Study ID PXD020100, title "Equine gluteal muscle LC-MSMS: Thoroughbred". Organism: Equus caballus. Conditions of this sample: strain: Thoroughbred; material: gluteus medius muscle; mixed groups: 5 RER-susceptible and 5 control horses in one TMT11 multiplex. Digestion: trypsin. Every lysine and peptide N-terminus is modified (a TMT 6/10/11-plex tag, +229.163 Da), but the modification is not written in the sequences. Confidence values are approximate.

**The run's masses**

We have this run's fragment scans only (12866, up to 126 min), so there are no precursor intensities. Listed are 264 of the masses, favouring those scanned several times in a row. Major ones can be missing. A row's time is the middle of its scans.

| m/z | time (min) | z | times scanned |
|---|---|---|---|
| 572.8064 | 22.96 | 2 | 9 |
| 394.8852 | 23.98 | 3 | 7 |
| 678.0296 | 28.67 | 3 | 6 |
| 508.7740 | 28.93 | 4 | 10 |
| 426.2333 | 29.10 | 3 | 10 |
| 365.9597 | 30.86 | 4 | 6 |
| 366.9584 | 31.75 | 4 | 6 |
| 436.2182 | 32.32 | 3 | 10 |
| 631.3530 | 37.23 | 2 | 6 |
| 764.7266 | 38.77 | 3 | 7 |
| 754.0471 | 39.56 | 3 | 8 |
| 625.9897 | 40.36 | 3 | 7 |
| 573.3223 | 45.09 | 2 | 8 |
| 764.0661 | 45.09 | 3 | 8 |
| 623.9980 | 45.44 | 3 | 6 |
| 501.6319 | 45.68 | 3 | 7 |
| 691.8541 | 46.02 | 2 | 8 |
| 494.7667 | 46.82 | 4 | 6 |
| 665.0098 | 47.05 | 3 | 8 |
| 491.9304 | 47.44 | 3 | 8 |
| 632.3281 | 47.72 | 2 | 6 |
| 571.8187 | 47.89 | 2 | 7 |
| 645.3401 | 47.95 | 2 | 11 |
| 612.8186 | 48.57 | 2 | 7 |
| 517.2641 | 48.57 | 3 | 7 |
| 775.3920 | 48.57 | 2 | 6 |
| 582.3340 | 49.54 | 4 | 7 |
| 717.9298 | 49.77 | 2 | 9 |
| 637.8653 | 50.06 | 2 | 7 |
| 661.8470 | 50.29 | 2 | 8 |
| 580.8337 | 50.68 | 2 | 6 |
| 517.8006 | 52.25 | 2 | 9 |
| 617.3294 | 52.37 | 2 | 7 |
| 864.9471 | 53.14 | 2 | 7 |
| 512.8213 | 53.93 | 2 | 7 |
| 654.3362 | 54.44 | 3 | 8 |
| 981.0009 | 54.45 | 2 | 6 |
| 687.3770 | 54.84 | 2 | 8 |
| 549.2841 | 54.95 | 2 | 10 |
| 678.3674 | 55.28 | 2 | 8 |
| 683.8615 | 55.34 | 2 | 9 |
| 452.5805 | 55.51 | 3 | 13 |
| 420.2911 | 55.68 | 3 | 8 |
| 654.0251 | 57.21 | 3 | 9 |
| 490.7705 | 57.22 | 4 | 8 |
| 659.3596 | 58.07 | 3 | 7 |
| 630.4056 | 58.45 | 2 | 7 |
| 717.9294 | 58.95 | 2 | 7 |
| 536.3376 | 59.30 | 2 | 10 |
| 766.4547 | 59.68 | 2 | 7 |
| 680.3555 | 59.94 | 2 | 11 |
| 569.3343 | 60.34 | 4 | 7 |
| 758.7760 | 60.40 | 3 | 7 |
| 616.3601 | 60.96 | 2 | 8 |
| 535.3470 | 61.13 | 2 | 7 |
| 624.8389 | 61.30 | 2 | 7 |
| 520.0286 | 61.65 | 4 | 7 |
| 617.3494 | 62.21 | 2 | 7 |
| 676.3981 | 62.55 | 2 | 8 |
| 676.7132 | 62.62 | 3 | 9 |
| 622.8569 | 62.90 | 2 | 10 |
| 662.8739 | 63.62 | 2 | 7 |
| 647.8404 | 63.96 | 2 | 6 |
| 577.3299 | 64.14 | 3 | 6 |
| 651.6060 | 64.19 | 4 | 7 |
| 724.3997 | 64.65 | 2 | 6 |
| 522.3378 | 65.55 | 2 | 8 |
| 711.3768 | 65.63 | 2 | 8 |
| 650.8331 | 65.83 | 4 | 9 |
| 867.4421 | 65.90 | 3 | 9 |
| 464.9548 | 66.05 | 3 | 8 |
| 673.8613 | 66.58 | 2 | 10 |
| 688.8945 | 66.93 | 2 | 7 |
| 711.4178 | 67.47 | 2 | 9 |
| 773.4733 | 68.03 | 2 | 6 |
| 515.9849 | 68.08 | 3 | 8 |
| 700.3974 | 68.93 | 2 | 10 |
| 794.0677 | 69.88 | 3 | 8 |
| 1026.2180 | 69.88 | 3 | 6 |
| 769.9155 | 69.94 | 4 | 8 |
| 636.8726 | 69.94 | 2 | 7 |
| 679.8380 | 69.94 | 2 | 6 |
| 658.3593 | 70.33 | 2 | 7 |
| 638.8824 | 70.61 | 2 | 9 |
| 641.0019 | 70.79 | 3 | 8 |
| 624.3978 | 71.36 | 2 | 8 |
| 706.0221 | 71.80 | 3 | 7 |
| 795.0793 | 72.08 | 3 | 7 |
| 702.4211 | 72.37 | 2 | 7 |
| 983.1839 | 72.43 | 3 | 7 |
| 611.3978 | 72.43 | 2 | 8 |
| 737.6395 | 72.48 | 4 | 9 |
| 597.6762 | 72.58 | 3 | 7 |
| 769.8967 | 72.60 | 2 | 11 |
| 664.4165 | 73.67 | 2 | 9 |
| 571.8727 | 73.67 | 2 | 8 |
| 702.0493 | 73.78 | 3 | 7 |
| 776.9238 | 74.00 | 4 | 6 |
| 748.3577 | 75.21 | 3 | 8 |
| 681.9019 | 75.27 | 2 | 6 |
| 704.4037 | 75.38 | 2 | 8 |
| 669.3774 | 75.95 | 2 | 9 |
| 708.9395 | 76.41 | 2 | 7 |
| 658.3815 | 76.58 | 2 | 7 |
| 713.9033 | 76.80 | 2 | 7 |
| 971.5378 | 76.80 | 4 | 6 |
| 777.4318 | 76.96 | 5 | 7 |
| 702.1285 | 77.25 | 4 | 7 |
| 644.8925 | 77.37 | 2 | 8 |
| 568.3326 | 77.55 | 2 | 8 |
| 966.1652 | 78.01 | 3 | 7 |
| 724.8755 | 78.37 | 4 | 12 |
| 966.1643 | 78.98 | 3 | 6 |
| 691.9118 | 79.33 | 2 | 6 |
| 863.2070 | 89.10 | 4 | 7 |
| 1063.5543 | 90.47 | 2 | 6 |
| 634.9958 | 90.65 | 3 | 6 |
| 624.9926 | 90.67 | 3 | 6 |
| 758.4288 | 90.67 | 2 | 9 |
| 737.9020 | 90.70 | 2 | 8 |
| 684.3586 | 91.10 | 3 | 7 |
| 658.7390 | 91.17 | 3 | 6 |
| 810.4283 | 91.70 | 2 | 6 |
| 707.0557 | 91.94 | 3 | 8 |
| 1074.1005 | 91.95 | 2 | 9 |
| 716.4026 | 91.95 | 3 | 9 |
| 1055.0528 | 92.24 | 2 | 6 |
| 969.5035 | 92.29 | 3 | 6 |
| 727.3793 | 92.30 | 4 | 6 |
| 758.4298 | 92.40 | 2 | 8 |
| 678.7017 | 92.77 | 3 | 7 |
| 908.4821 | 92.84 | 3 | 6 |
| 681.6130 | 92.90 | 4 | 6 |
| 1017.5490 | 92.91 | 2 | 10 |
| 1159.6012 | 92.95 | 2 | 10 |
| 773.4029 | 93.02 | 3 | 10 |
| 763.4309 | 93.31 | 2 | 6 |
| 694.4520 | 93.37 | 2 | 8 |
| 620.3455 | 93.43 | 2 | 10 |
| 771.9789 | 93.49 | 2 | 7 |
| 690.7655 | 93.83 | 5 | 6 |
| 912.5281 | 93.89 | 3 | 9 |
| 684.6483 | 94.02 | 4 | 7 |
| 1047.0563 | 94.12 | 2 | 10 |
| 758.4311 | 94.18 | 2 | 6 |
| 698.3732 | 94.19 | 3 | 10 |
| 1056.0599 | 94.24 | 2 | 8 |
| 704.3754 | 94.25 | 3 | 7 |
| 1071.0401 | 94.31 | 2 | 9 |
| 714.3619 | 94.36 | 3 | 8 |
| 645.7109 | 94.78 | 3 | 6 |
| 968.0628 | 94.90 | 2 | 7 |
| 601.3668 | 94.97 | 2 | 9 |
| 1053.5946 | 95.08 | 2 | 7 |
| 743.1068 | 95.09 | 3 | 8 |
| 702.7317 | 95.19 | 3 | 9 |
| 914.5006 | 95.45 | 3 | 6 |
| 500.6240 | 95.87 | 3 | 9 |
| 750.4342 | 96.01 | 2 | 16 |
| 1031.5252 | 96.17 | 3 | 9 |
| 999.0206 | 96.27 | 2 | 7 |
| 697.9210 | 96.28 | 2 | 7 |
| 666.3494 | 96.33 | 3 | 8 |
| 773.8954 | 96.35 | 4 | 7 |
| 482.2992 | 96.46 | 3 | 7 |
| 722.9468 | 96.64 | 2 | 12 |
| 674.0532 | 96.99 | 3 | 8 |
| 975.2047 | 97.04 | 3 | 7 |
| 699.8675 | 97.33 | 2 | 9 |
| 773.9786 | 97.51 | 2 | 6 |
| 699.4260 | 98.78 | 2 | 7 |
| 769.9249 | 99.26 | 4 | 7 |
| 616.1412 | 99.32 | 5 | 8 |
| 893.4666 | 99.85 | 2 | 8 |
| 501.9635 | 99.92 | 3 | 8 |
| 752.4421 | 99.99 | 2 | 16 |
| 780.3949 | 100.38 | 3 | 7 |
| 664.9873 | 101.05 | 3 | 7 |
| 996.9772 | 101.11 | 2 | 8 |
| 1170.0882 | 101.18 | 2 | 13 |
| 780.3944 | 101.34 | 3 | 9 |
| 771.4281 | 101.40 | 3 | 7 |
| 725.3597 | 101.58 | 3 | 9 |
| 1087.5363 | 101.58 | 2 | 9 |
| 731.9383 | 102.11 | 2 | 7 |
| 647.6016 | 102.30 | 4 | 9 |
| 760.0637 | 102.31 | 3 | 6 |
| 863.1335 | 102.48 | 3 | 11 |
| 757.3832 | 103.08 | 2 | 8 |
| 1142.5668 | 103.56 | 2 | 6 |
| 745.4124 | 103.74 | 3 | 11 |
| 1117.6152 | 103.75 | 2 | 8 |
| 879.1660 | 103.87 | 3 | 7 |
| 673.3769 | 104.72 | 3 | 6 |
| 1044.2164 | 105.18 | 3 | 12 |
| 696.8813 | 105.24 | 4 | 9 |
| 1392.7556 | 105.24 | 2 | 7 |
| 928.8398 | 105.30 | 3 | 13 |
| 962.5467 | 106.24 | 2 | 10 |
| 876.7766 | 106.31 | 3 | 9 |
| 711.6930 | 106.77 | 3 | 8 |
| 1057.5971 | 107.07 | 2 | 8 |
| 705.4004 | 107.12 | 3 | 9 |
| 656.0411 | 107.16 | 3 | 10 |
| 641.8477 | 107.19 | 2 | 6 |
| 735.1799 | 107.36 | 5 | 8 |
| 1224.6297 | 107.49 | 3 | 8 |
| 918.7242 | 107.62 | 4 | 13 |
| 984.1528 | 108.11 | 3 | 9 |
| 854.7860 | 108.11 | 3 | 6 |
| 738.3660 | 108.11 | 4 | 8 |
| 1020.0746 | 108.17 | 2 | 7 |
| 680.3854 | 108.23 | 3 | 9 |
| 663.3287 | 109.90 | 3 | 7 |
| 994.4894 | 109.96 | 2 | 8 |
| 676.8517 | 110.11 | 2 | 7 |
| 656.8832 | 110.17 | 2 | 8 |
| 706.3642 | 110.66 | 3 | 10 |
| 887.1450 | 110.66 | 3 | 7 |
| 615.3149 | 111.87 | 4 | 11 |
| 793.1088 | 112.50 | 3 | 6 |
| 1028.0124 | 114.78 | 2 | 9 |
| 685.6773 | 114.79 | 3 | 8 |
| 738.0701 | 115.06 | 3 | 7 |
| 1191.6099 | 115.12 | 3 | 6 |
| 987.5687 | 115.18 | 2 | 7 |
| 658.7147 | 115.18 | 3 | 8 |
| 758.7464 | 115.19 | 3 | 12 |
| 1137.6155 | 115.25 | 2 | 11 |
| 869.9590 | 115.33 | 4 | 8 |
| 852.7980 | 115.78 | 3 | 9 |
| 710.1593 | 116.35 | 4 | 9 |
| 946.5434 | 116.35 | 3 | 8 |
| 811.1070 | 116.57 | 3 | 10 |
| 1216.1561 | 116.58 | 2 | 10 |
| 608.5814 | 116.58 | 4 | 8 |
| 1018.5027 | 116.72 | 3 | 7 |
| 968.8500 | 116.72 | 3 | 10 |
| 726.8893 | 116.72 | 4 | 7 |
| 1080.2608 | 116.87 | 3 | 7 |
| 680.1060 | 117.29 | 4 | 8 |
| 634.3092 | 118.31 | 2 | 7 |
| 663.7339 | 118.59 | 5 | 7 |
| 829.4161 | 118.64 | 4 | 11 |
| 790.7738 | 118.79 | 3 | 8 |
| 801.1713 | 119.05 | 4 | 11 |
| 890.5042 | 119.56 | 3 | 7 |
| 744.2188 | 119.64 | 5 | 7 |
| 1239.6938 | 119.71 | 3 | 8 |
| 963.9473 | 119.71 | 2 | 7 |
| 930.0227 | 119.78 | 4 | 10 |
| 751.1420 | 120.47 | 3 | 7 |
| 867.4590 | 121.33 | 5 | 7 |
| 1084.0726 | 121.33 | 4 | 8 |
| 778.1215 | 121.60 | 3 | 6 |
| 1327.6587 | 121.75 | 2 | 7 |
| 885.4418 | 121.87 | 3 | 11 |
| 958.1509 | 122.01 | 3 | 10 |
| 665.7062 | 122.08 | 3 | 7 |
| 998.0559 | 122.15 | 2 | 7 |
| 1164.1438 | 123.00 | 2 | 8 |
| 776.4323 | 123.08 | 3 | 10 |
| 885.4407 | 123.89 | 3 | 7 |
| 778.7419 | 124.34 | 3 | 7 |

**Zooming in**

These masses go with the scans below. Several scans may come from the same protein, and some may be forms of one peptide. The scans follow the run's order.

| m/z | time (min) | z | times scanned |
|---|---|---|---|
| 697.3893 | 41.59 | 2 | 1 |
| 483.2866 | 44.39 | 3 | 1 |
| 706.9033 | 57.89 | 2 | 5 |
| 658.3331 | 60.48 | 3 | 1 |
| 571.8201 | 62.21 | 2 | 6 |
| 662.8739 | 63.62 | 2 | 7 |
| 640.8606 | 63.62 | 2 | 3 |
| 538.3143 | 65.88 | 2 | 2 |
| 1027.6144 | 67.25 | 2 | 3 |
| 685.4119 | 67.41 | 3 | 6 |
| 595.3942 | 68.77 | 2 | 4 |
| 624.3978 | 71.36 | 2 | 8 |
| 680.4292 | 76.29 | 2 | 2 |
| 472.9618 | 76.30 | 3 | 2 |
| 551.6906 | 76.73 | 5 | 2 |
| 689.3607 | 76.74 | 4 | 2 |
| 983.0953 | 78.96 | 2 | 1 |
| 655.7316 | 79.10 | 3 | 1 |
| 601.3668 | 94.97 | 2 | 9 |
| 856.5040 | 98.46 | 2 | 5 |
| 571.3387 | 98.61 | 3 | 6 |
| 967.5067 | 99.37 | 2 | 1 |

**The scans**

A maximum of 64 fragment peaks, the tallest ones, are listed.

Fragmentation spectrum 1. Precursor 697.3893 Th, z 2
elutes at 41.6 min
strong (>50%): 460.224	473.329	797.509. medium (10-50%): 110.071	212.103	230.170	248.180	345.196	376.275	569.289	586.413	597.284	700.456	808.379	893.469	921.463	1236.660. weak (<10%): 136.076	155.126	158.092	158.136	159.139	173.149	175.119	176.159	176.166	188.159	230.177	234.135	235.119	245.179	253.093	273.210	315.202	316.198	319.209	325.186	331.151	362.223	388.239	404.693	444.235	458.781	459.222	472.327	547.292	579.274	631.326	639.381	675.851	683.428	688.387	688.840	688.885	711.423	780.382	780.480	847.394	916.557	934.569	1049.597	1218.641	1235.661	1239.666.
First choice: DDHPNLPK (almost certain, 99%)
Interpreted peaks:
y1: 376.275
y2: 473.329
y3: 586.413
y4: 700.456
y5: 797.509
y6: 934.569
y7: 1049.597
b1: 345.196
b2: 460.224
b3: 597.284
b5: 808.379
b5^2: 404.693
b6: 921.463
y4-NH3: 683.428
y5-NH3: 780.480
b3-H2O: 579.274
a3: 569.289
a5: 780.382
a6: 893.469
parent-H2O^2: 688.387
parent-NH3^2: 688.885
PN internal: 212.103
HP internal: 235.119
DH internal: 253.093
PNL internal: 325.186
imm H: 110.071
whole tag: 230.170

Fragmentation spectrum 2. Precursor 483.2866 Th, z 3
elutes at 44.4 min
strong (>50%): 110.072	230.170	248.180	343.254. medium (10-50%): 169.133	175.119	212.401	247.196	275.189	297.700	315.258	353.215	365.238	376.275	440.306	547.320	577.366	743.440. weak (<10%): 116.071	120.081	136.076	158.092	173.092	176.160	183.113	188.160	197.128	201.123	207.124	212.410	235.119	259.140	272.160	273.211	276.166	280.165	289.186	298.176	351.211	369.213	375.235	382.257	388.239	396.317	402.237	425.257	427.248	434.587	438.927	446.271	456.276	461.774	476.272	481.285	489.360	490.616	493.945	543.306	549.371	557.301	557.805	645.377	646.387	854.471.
First choice: LPHQPVTAVTR (almost certain, 99%)
Interpreted peaks:
y1: 175.119
y2: 276.166
y3: 375.235
y4: 446.271
y5: 547.320
y6: 646.387
y7: 743.440
b1: 343.254
b2: 440.306
b3: 577.366
b3^2: 289.186
b4^2: 353.215
y1-NH3: 158.092
y2-NH3: 259.140
y8-NH3: 854.471
y8-H2O^2: 427.248
a1: 315.258
a3: 549.371
PV-CO internal: 169.133
TA internal: 173.092
VT-H2O internal: 183.113
PV internal: 197.128
VT internal: 201.123
PH-CO internal: 207.124
PH internal: 235.119
VTA internal: 272.160
PVT-H2O internal: 280.165
PVT internal: 298.176
PVTA internal: 369.213
imm H: 110.072
whole tag: 230.170

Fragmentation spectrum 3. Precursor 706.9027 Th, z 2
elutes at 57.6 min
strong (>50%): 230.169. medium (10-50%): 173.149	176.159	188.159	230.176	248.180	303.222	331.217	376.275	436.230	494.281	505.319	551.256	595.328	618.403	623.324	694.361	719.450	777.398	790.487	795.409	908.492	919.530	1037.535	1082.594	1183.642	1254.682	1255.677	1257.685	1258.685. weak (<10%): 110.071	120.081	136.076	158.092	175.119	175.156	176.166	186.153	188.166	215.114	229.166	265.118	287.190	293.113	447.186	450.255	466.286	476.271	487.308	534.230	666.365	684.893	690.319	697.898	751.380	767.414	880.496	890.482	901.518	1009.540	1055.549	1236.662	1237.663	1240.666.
First choice: TYEATLEK (almost certain, 99%)
Interpreted peaks:
y1: 376.275
y2: 505.319
y3: 618.403
y4: 719.450
y5: 790.487
y6: 919.530
y7: 1082.594
b1: 331.217
b2: 494.281
b3: 623.324
b4: 694.361
b5: 795.409
b6: 908.492
b7: 1037.535
y2-H2O: 487.308
y6-H2O: 901.518
b2-H2O: 476.271
b5-H2O: 777.398
b6-H2O: 890.482
a1: 303.222
a2: 466.286
a3: 595.328
a4: 666.365
a5: 767.414
a6: 880.496
a7: 1009.540
parent-H2O^2: 697.898
YE-CO internal: 265.118
YE internal: 293.113
imm Y: 136.076
whole tag: 230.169

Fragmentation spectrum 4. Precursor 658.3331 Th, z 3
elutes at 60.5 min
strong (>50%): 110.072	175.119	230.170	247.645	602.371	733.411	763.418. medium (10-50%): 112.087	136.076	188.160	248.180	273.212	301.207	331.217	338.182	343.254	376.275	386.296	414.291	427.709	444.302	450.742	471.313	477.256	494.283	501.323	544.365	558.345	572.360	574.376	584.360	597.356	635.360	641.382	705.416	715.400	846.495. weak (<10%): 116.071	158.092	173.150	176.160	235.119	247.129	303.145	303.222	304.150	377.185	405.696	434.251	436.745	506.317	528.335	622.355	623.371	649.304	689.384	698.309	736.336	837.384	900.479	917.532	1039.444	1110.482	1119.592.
First choice: TLGTMIASDTSGDYRR (highly likely, 95%)
Interpreted peaks:
y1: 175.119
y3: 494.283
y3^2: 247.645
y6^2: 377.185
y7^2: 427.709
b1: 331.217
b2: 444.302
b3: 501.323
b4: 602.371
b5: 733.411
b6: 846.495
b7: 917.532
b9: 1119.592
y1-NH3: 158.092
y3-NH3: 477.256
y5-NH3: 649.304
y6-NH3: 736.336
y7-NH3: 837.384
y9-NH3: 1039.444
y10-NH3: 1110.482
b4-H2O: 584.360
b5-H2O: 715.400
a1: 303.222
a4: 574.376
a5: 705.416
imm R-NH3: 112.087
imm Y: 136.076
whole tag: 230.170

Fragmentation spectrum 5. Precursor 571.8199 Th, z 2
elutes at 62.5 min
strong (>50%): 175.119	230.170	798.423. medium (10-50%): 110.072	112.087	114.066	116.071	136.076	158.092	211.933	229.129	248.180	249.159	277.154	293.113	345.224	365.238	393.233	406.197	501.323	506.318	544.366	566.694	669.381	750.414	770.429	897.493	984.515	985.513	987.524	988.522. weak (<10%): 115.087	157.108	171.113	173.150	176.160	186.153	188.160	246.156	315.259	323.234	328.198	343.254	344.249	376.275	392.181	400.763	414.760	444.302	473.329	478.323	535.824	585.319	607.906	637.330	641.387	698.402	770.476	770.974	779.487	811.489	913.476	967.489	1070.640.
First choice: YLYEVAR (almost certain, 99%)
Interpreted peaks:
y1: 175.119
y2: 246.156
y3: 345.224
y5: 637.330
y6: 750.414
b1: 393.233
b2: 506.318
b3: 669.381
b4: 798.423
b5: 897.493
y1-H2O: 157.108
y1-NH3: 158.092
y2-NH3: 229.129
y3-NH3: 328.198
a1: 365.238
a2: 478.323
a3: 641.387
a4: 770.429
VA internal: 171.113
LY-CO internal: 249.159
LY internal: 277.154
YE internal: 293.113
YEV internal: 392.181
LYE internal: 406.197
imm R-NH3: 112.087
imm Y: 136.076
whole tag: 230.170

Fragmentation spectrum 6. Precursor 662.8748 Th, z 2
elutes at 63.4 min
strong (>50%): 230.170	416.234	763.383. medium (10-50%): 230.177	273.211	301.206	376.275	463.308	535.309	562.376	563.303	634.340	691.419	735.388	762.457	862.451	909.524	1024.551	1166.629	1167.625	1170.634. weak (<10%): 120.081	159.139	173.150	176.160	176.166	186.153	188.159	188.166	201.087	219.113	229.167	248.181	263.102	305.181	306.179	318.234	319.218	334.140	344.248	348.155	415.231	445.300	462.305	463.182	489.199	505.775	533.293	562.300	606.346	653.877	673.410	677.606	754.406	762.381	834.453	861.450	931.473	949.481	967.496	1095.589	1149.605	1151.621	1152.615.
First choice: ADFAEVSK (almost certain, 99%)
Interpreted peaks:
y1: 376.275
y2: 463.308
y3: 562.376
y4: 691.419
y5: 762.457
y6: 909.524
y7: 1024.551
b1: 301.206
b2: 416.234
b3: 563.303
b4: 634.340
b5: 763.383
b6: 862.451
b7: 949.481
y2-H2O: 445.300
y4-H2O: 673.410
b7-H2O: 931.473
a1: 273.211
a3: 535.309
a4: 606.346
a5: 735.388
a6: 834.453
parent-H2O^2: 653.877
AE internal: 201.087
FA internal: 219.113
DF internal: 263.102
DFA internal: 334.140
FAE internal: 348.155
DFAE internal: 463.182
imm F: 120.081
whole tag: 230.170

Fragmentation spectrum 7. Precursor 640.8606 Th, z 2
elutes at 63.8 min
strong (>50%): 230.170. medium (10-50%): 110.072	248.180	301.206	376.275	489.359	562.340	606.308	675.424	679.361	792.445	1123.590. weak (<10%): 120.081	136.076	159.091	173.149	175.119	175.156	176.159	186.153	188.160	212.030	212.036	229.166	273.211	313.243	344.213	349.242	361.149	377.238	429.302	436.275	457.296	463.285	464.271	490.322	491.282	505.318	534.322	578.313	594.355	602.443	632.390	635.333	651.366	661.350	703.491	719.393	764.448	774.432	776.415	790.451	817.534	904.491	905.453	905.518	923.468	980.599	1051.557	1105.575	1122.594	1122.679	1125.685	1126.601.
First choice: FNDLGEK (almost certain, 99%)
Interpreted peaks:
y1: 376.275
y2: 505.318
y3: 562.340
y4: 675.424
y5: 790.451
y6: 904.491
b1: 377.238
b2: 491.282
b3: 606.308
b4: 719.393
b5: 776.415
b6: 905.453
a1: 349.242
a2: 463.285
a3: 578.313
imm F: 120.081
whole tag: 230.170
Probably co-isolated: AYNTLIK/2 at m/z 640.90, with b2 464.271, y2 489.359, y3 602.443, b4 679.361, y4 703.491, b5 792.445, y5 817.534, y6 980.599

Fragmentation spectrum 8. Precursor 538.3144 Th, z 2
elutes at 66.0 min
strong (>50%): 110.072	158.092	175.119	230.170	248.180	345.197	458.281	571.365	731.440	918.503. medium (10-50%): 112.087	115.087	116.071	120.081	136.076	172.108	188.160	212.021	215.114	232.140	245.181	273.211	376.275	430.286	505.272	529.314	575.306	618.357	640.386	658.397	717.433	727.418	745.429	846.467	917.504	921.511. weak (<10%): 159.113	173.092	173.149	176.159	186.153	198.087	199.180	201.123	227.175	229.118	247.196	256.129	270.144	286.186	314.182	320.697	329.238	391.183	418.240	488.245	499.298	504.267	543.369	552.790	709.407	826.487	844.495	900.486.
First choice: DLLSSVGR (almost certain, 99%)
Interpreted peaks:
y1: 175.119
y2: 232.140
y4: 418.240
y5: 505.272
y6: 618.357
y7: 731.440
b1: 345.197
b2: 458.281
b3: 571.365
b4: 658.397
b5: 745.429
b6: 844.495
y1-NH3: 158.092
y2-NH3: 215.114
y3-NH3: 314.182
y5-NH3: 488.245
b4-H2O: 640.386
b5-H2O: 727.418
b6-H2O: 826.487
a2: 430.286
a3: 543.369
a5: 717.433
parent-H2O^2: 529.314
LL-CO internal: 199.180
LS internal: 201.123
LL internal: 227.175
imm R-NH3: 112.087
whole tag: 230.170

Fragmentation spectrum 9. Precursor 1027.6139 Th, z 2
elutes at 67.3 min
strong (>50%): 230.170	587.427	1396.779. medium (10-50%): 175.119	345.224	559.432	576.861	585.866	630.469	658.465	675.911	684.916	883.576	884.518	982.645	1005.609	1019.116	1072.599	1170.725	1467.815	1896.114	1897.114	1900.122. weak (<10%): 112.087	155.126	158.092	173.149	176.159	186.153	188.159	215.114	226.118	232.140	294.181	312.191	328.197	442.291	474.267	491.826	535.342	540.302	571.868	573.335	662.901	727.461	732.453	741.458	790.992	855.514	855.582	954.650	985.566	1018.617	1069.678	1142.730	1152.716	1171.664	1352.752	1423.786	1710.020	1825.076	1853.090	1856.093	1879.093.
First choice: KAPQVSTPTLVEIGR (almost certain, 99%)
Interpreted peaks:
y1: 175.119
y2: 232.140
y3: 345.224
y4: 474.267
y5: 573.335
y8: 884.518
y9: 985.566
y10: 1072.599
y11: 1171.664
y13: 1396.779
y14: 1467.815
b1: 587.427
b2: 658.465
b4: 883.576
b5: 982.645
b6: 1069.678
b7: 1170.725
b7^2: 585.866
b9^2: 684.916
b10^2: 741.458
b11^2: 790.992
b12: 1710.020
b12^2: 855.514
y1-NH3: 158.092
y2-NH3: 215.114
y3-NH3: 328.197
b7-H2O: 1152.716
b7-H2O^2: 576.861
b9-H2O^2: 675.911
b10-H2O^2: 732.453
a1: 559.432
a2: 630.469
a4: 855.582
a5: 954.650
a7: 1142.730
parent-H2O^2: 1018.617
parent-NH3^2: 1019.116
PQ internal: 226.118
PTL-H2O internal: 294.181
PTL internal: 312.191
PTLVE internal: 540.302
imm R-NH3: 112.087
whole tag: 230.170

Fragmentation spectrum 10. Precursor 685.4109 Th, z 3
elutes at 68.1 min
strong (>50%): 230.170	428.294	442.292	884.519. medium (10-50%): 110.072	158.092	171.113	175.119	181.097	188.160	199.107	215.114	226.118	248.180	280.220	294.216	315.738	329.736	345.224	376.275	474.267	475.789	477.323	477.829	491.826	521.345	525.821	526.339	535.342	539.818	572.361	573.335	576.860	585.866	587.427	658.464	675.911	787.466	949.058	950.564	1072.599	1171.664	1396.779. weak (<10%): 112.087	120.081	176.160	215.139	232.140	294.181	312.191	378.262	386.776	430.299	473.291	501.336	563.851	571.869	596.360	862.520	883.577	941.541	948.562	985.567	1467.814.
The same neutral mass as scan 9, at another charge. The peaks in common include that scan's y4, y5, y8, y9, y10, y11, y13 and y14.
First choice: KAPQVSTPTLVEIGR (almost certain, 99%)
Interpreted peaks:
y1: 175.119
y2: 232.140
y3: 345.224
y4: 474.267
y5: 573.335
y7: 787.466
y8: 884.519
y9: 985.567
y10: 1072.599
y11: 1171.664
y13: 1396.779
y14: 1467.814
b1: 587.427
b1^2: 294.216
b2: 658.464
b2^2: 329.736
b3^2: 378.262
b4: 883.577
b4^2: 442.292
b5^2: 491.826
b6^2: 535.342
b7^2: 585.866
y1-NH3: 158.092
y2-NH3: 215.114
b6-H2O^2: 526.339
b7-H2O^2: 576.860
b9-H2O^2: 675.911
IG internal: 171.113
TP-H2O internal: 181.097
TP internal: 199.107
TL internal: 215.139
PQ internal: 226.118
PTL-H2O internal: 294.181
PTL internal: 312.191
imm R-NH3: 112.087
whole tag: 230.170

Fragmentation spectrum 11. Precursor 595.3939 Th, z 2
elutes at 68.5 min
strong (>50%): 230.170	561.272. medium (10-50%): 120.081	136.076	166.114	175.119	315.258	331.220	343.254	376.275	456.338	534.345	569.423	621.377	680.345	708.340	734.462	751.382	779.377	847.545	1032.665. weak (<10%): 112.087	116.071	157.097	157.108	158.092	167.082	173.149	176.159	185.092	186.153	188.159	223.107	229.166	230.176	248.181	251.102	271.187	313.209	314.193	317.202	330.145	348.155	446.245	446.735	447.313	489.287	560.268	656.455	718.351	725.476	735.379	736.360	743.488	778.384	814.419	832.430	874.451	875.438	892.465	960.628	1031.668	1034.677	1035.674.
First choice: ILLSSAK (almost certain, 99%)
Interpreted peaks:
y1: 376.275
y2: 447.313
y3: 534.345
y4: 621.377
y5: 734.462
y6: 847.545
b1: 343.254
b2: 456.338
b3: 569.423
b4: 656.455
b5: 743.488
b5-H2O: 725.476
a1: 315.258
whole tag: 230.170
Probably co-isolated: SEDFALPSYVDRR/3 at m/z 595.31, with y1 175.119, y2 331.220, b2 446.245, b3 561.272, b4 708.340, b5 779.377, b6 892.465

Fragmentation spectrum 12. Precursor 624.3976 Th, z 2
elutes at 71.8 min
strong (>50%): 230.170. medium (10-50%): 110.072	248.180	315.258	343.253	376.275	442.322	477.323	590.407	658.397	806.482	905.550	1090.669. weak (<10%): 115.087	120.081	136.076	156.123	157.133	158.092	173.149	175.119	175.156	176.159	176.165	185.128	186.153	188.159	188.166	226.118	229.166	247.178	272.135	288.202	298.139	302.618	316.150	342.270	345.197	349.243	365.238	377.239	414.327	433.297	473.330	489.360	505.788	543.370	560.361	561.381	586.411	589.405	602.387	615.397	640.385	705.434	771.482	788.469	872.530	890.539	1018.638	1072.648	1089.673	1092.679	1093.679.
First choice: IVTDLTK (highly likely, 90%); LVTDLTK (less likely, 5%)
The sequence fits with Ile and with Leu.
Interpreted peaks (first sequence):
y1: 376.275
y2: 477.323
y3: 590.407
y4: 705.434
y5: 806.482
y6: 905.550
b1: 343.253
b2: 442.322
b3: 543.370
b4: 658.397
b5: 771.482
b6: 872.530
y5-H2O: 788.469
b4-H2O: 640.385
a1: 315.258
a2: 414.327
parent-H2O^2: 615.397
VTD-H2O internal: 298.139
VTD internal: 316.150
whole tag: 230.170

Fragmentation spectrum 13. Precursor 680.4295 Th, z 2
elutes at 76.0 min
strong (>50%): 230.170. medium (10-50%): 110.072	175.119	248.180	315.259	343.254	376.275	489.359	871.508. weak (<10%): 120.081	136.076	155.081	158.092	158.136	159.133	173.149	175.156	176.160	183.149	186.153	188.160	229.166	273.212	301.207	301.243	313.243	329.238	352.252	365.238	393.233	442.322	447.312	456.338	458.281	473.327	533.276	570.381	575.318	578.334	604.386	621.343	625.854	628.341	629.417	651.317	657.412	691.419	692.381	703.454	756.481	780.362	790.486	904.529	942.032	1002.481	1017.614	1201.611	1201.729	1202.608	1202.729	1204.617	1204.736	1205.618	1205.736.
First choice: IINSVDIK (almost certain, 99%)
Interpreted peaks:
y1: 376.275
y2: 489.359
y3: 604.386
y4: 703.454
y5: 790.486
y6: 904.529
y7: 1017.614
b1: 343.254
b2: 456.338
b3: 570.381
b4: 657.412
b5: 756.481
b6: 871.508
a1: 315.259
a4: 629.417
whole tag: 230.170
Probably co-isolated: YEEEIKVLSDK/3 at m/z 680.73, with y3 578.334, b3 651.317, y4 691.419, b4 780.362

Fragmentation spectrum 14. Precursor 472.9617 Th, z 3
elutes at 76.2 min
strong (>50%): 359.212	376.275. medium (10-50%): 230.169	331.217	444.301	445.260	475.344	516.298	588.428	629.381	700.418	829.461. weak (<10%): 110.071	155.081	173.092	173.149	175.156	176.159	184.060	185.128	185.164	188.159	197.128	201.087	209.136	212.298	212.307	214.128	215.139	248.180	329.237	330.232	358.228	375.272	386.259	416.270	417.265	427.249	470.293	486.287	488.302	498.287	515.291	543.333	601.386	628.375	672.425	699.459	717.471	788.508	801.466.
First choice: QSALAELVK (almost certain, 99%)
Interpreted peaks:
y1: 376.275
y2: 475.344
y3: 588.428
y4: 717.471
y5: 788.508
b1: 358.228
b2: 445.260
b3: 516.298
b4: 629.381
b5: 700.418
b6: 829.461
y4-H2O: 699.459
b2-H2O: 427.249
b3-H2O: 498.287
a1: 330.232
a2: 417.265
a3: 488.302
a4: 601.386
a5: 672.425
a6: 801.466
AE-CO internal: 173.092
AL internal: 185.128
AE internal: 201.087
whole tag: 230.169

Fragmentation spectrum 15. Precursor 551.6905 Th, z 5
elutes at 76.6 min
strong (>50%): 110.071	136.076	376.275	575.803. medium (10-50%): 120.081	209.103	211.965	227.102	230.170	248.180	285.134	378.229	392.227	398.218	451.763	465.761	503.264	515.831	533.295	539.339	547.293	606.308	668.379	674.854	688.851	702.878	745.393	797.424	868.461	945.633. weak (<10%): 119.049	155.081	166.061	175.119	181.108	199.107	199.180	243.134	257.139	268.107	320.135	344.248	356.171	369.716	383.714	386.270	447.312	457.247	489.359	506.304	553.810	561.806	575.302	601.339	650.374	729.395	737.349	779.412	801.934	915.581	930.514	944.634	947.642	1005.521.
First choice: RHPYFYGPELLFHAEEYK (almost certain, 99%)
Interpreted peaks:
y1: 376.275
y2: 539.339
y3: 668.379
y4: 797.424
y5: 868.461
y6: 1005.521
y6^2: 503.264
b1: 386.270
b4^2: 392.227
b5: 930.514
b5^2: 465.761
b6^2: 547.293
b7^2: 575.803
b9^2: 688.851
b10^2: 745.393
b11^2: 801.934
y3-H2O: 650.374
y4-H2O: 779.412
b2-NH3: 506.304
b4-NH3^2: 383.714
b5-NH3^2: 457.247
GP internal: 155.081
HA-CO internal: 181.108
PE-CO internal: 199.107
HA internal: 209.103
PE internal: 227.102
EL internal: 243.134
FH-CO internal: 257.139
FH internal: 285.134
FHA internal: 356.171
LFH internal: 398.218
imm H: 110.071
imm F: 120.081
imm Y: 136.076
whole tag: 230.170

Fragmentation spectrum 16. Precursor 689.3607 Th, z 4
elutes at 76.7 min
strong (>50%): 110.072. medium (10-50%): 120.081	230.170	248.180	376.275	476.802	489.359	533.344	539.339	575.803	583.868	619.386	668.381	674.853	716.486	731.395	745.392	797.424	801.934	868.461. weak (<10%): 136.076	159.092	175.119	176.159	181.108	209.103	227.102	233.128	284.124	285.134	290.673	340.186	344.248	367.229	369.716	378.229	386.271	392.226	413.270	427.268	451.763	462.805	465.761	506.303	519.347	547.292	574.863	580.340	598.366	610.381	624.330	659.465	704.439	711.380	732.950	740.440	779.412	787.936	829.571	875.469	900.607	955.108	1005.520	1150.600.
Same neutral mass as scan 15, in a different charge state and at about the same time. Recurring here: that scan's b10^2, b11^2, y1, y2, y3, y4, y5 and y6.
First choice: RHPYFYGPELLFHAEEYK (almost certain, 99%)
Interpreted peaks:
y1: 376.275
y2: 539.339
y3: 668.381
y4: 797.424
y5: 868.461
y6: 1005.520
b1: 386.271
b4^2: 392.226
b5^2: 465.761
b6^2: 547.292
b7: 1150.600
b7^2: 575.803
b8^2: 624.330
b10^2: 745.392
b11^2: 801.934
b12^2: 875.469
y4-H2O: 779.412
b2-NH3: 506.303
HA-CO internal: 181.108
HA internal: 209.103
PE internal: 227.102
GPE internal: 284.124
FH internal: 285.134
PEL internal: 340.186
imm H: 110.072
imm F: 120.081
imm Y: 136.076
whole tag: 230.170

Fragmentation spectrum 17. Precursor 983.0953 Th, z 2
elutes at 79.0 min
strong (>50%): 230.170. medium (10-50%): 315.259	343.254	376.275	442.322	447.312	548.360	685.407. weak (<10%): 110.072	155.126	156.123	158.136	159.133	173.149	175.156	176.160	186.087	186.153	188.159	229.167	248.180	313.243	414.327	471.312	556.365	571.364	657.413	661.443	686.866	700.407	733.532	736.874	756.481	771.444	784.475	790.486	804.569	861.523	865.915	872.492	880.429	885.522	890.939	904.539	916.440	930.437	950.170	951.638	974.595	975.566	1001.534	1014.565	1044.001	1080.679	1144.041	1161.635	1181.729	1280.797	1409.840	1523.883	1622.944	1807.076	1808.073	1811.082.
First choice: LVNEVTEFAKK (almost certain, 99%)
Interpreted peaks:
y1: 376.275
y2: 733.532
y3: 804.569
y4: 951.638
y5: 1080.679
y6: 1181.729
y7: 1280.797
y8: 1409.840
y9: 1523.883
y10: 1622.944
b1: 343.254
b2: 442.322
b3: 556.365
b4: 685.407
b5: 784.475
b6: 885.522
b7: 1014.565
b8: 1161.635
a1: 315.259
a2: 414.327
a4: 657.413
a5: 756.481
parent-NH3^2: 974.595
whole tag: 230.170

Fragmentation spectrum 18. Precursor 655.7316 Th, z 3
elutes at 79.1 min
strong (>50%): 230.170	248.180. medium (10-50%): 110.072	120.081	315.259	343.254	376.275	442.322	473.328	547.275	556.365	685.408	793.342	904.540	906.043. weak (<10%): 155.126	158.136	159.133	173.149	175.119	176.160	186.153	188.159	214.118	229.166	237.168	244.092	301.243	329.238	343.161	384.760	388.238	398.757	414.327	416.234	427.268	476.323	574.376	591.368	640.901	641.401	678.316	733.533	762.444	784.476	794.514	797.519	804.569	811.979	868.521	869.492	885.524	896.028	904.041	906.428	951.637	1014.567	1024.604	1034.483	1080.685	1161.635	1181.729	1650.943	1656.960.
Same neutral mass as scan 17, in a different charge state and at about the same time. Recurring here: that scan's b7, b8, y1, y2, y3, y4, y5 and y6.
First choice: LVNEVTEFAKK (almost certain, 99%)
Interpreted peaks:
y1: 376.275
y2: 733.533
y3: 804.569
y4: 951.637
y4^2: 476.323
y5: 1080.685
y6: 1181.729
y6^2: 591.368
y7^2: 640.901
y9^2: 762.444
y10^2: 811.979
b1: 343.254
b2: 442.322
b3: 556.365
b4: 685.408
b5: 784.476
b6: 885.524
b7: 1014.567
b8: 1161.635
a1: 315.259
a2: 414.327
VNE internal: 343.161
imm F: 120.081
whole tag: 230.170
y7^2 M+1: 641.401

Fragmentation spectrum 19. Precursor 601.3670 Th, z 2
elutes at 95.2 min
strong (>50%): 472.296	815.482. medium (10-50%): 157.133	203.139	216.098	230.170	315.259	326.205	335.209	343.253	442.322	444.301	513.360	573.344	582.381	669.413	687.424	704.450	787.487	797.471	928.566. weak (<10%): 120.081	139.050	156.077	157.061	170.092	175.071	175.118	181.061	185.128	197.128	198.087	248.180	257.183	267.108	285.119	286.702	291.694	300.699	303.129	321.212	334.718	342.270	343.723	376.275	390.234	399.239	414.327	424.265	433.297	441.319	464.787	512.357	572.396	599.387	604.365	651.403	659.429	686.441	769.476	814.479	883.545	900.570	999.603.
First choice: LVASSQLALA (almost certain, 99%)
Interpreted peaks:
y2: 203.139
b1: 343.253
b2: 442.322
b3: 513.360
b5: 687.424
b6: 815.482
b7: 928.566
b8: 999.603
y2-H2O: 185.128
b4-H2O: 582.381
b5-H2O: 669.413
b6-H2O: 797.471
a1: 315.259
a2: 414.327
a5: 659.429
a6: 787.487
a7: 900.570
SS-H2O internal: 157.061
SS internal: 175.071
SQ-H2O internal: 198.087
SQ internal: 216.098
SSQ-H2O internal: 285.119
SSQ internal: 303.129
whole tag: 230.170

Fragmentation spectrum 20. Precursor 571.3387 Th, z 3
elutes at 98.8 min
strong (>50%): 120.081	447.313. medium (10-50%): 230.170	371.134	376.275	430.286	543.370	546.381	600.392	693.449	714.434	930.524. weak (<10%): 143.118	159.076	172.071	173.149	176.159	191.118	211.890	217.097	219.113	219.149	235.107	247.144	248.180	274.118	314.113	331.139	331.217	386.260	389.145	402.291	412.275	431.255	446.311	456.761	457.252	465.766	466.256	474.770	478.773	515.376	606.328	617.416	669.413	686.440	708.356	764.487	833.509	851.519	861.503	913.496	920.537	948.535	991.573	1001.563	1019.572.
First choice: TVLGNFSAFVAK (almost certain, 99%)
Interpreted peaks:
y1: 376.275
y2: 447.313
y3: 546.381
y4: 693.449
y5: 764.487
y6: 851.519
b1: 331.217
b2: 430.286
b3: 543.370
b4: 600.392
b5: 714.434
b6: 861.503
b7: 948.535
b8: 1019.572
y6-H2O: 833.509
b2-H2O: 412.275
b7-H2O: 930.524
b8-H2O: 1001.563
a2: 402.291
a3: 515.376
a5: 686.440
a7: 920.537
a8: 991.573
SA internal: 159.076
GN internal: 172.071
AF-CO internal: 191.118
FS-H2O internal: 217.097
AF internal: 219.113
FV-CO internal: 219.149
FS internal: 235.107
FV internal: 247.144
imm F: 120.081
whole tag: 230.170

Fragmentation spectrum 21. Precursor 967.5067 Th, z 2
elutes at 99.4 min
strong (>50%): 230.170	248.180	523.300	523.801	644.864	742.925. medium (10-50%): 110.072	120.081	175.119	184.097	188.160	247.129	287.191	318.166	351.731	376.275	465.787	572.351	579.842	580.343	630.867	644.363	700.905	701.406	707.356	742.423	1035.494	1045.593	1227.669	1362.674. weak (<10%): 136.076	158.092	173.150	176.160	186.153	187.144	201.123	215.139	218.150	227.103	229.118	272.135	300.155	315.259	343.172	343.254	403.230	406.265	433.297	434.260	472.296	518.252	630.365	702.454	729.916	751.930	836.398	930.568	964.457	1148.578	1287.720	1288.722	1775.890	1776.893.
First choice: GFGTDEQAIVDIVANR (almost certain, 99%)
Interpreted peaks:
y1: 175.119
y5: 572.351
y11: 1227.669
b1: 287.191
b2: 434.260
b5: 707.356
b6: 836.398
b7: 964.457
b8: 1035.494
b9: 1148.578
b11: 1362.674
y1-NH3: 158.092
y2-NH3: 272.135
y3-NH3: 343.172
a2: 406.265
imm F: 120.081
whole tag: 230.170

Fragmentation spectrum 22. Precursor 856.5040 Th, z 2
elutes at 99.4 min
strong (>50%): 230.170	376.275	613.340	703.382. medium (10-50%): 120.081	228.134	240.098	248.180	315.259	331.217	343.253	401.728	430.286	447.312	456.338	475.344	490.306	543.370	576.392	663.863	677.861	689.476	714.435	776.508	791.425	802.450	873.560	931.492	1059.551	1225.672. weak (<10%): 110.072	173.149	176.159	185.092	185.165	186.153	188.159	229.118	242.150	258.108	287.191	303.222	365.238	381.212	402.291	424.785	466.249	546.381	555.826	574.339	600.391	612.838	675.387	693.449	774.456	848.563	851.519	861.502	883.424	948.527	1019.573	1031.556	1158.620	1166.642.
The same neutral mass as scan 20, in a different charge state. Shared peaks include scan 20's b6, b7, b8, y1, y2, y3, y4 and y6.
First choice: TVLGNFSAFVAK (almost certain, 99%)
Interpreted peaks:
y1: 376.275
y2: 447.312
y3: 546.381
y4: 693.449
y6: 851.519
b1: 331.217
b2: 430.286
b3: 543.370
b4: 600.391
b5: 714.435
b6: 861.502
b7: 948.527
b8: 1019.573
b9: 1166.642
a1: 303.222
a2: 402.291
imm F: 120.081
whole tag: 230.170

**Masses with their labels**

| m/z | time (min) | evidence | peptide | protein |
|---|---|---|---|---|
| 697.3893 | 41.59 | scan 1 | DDHPNLPK | ALB |
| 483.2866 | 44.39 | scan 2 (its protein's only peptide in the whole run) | LPHQPVTAVTR | SMTNL2 (rests on one peptide) |
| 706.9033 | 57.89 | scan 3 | TYEATLEK | ALB |
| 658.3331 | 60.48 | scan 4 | TLGTMIASDTSGDYRR | ANXA7 |
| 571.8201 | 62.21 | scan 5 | YLYEVAR | ALB |
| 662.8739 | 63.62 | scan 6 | ADFAEVSK | ALB |
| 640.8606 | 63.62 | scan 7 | FNDLGEK | ALB |
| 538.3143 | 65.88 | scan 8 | DLLSSVGR | ANXA7 |
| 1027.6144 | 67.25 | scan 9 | KAPQVSTPTLVEIGR | ALB |
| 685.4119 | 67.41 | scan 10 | KAPQVSTPTLVEIGR | ALB |
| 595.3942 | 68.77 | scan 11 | ILLSSAK | ALB |
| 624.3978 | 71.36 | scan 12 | IVTDLTK | ALB |
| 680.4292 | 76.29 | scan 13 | IINSVDIK | WDR1 |
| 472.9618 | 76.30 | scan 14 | QSALAELVK | ALB |
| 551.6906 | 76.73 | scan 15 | RHPYFYGPELLFHAEEYK | ALB |
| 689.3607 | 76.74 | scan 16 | RHPYFYGPELLFHAEEYK | ALB |
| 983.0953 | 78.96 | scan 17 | LVNEVTEFAKK | ALB |
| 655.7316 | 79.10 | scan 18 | LVNEVTEFAKK | ALB |
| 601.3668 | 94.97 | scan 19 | LVASSQLALA | ALB |
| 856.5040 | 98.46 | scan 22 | TVLGNFSAFVAK | ALB |
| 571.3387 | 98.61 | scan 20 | TVLGNFSAFVAK | ALB |
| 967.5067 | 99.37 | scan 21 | GFGTDEQAIVDIVANR | ANXA7 |

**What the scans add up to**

- Scans 1, 3, 5, 6, 7, 9, 10, 11, 12, 14, 15, 16, 17, 18, 19, 20 and 22: 13 peptides of Albumin (ALB, P35747). These scans cover residues 35-41, 66-76, 131-138, 161-185, 212-218, 249-263, 375-382, 437-451, 549-557, 569-580 and 598-607 of its 607 residues.
- Scans 4, 8 and 21: 3 peptides of Annexin (ANXA7, A0A5F5PP70). These scans cover residues 200-215, 390-397 and 465-480 of its 488 residues.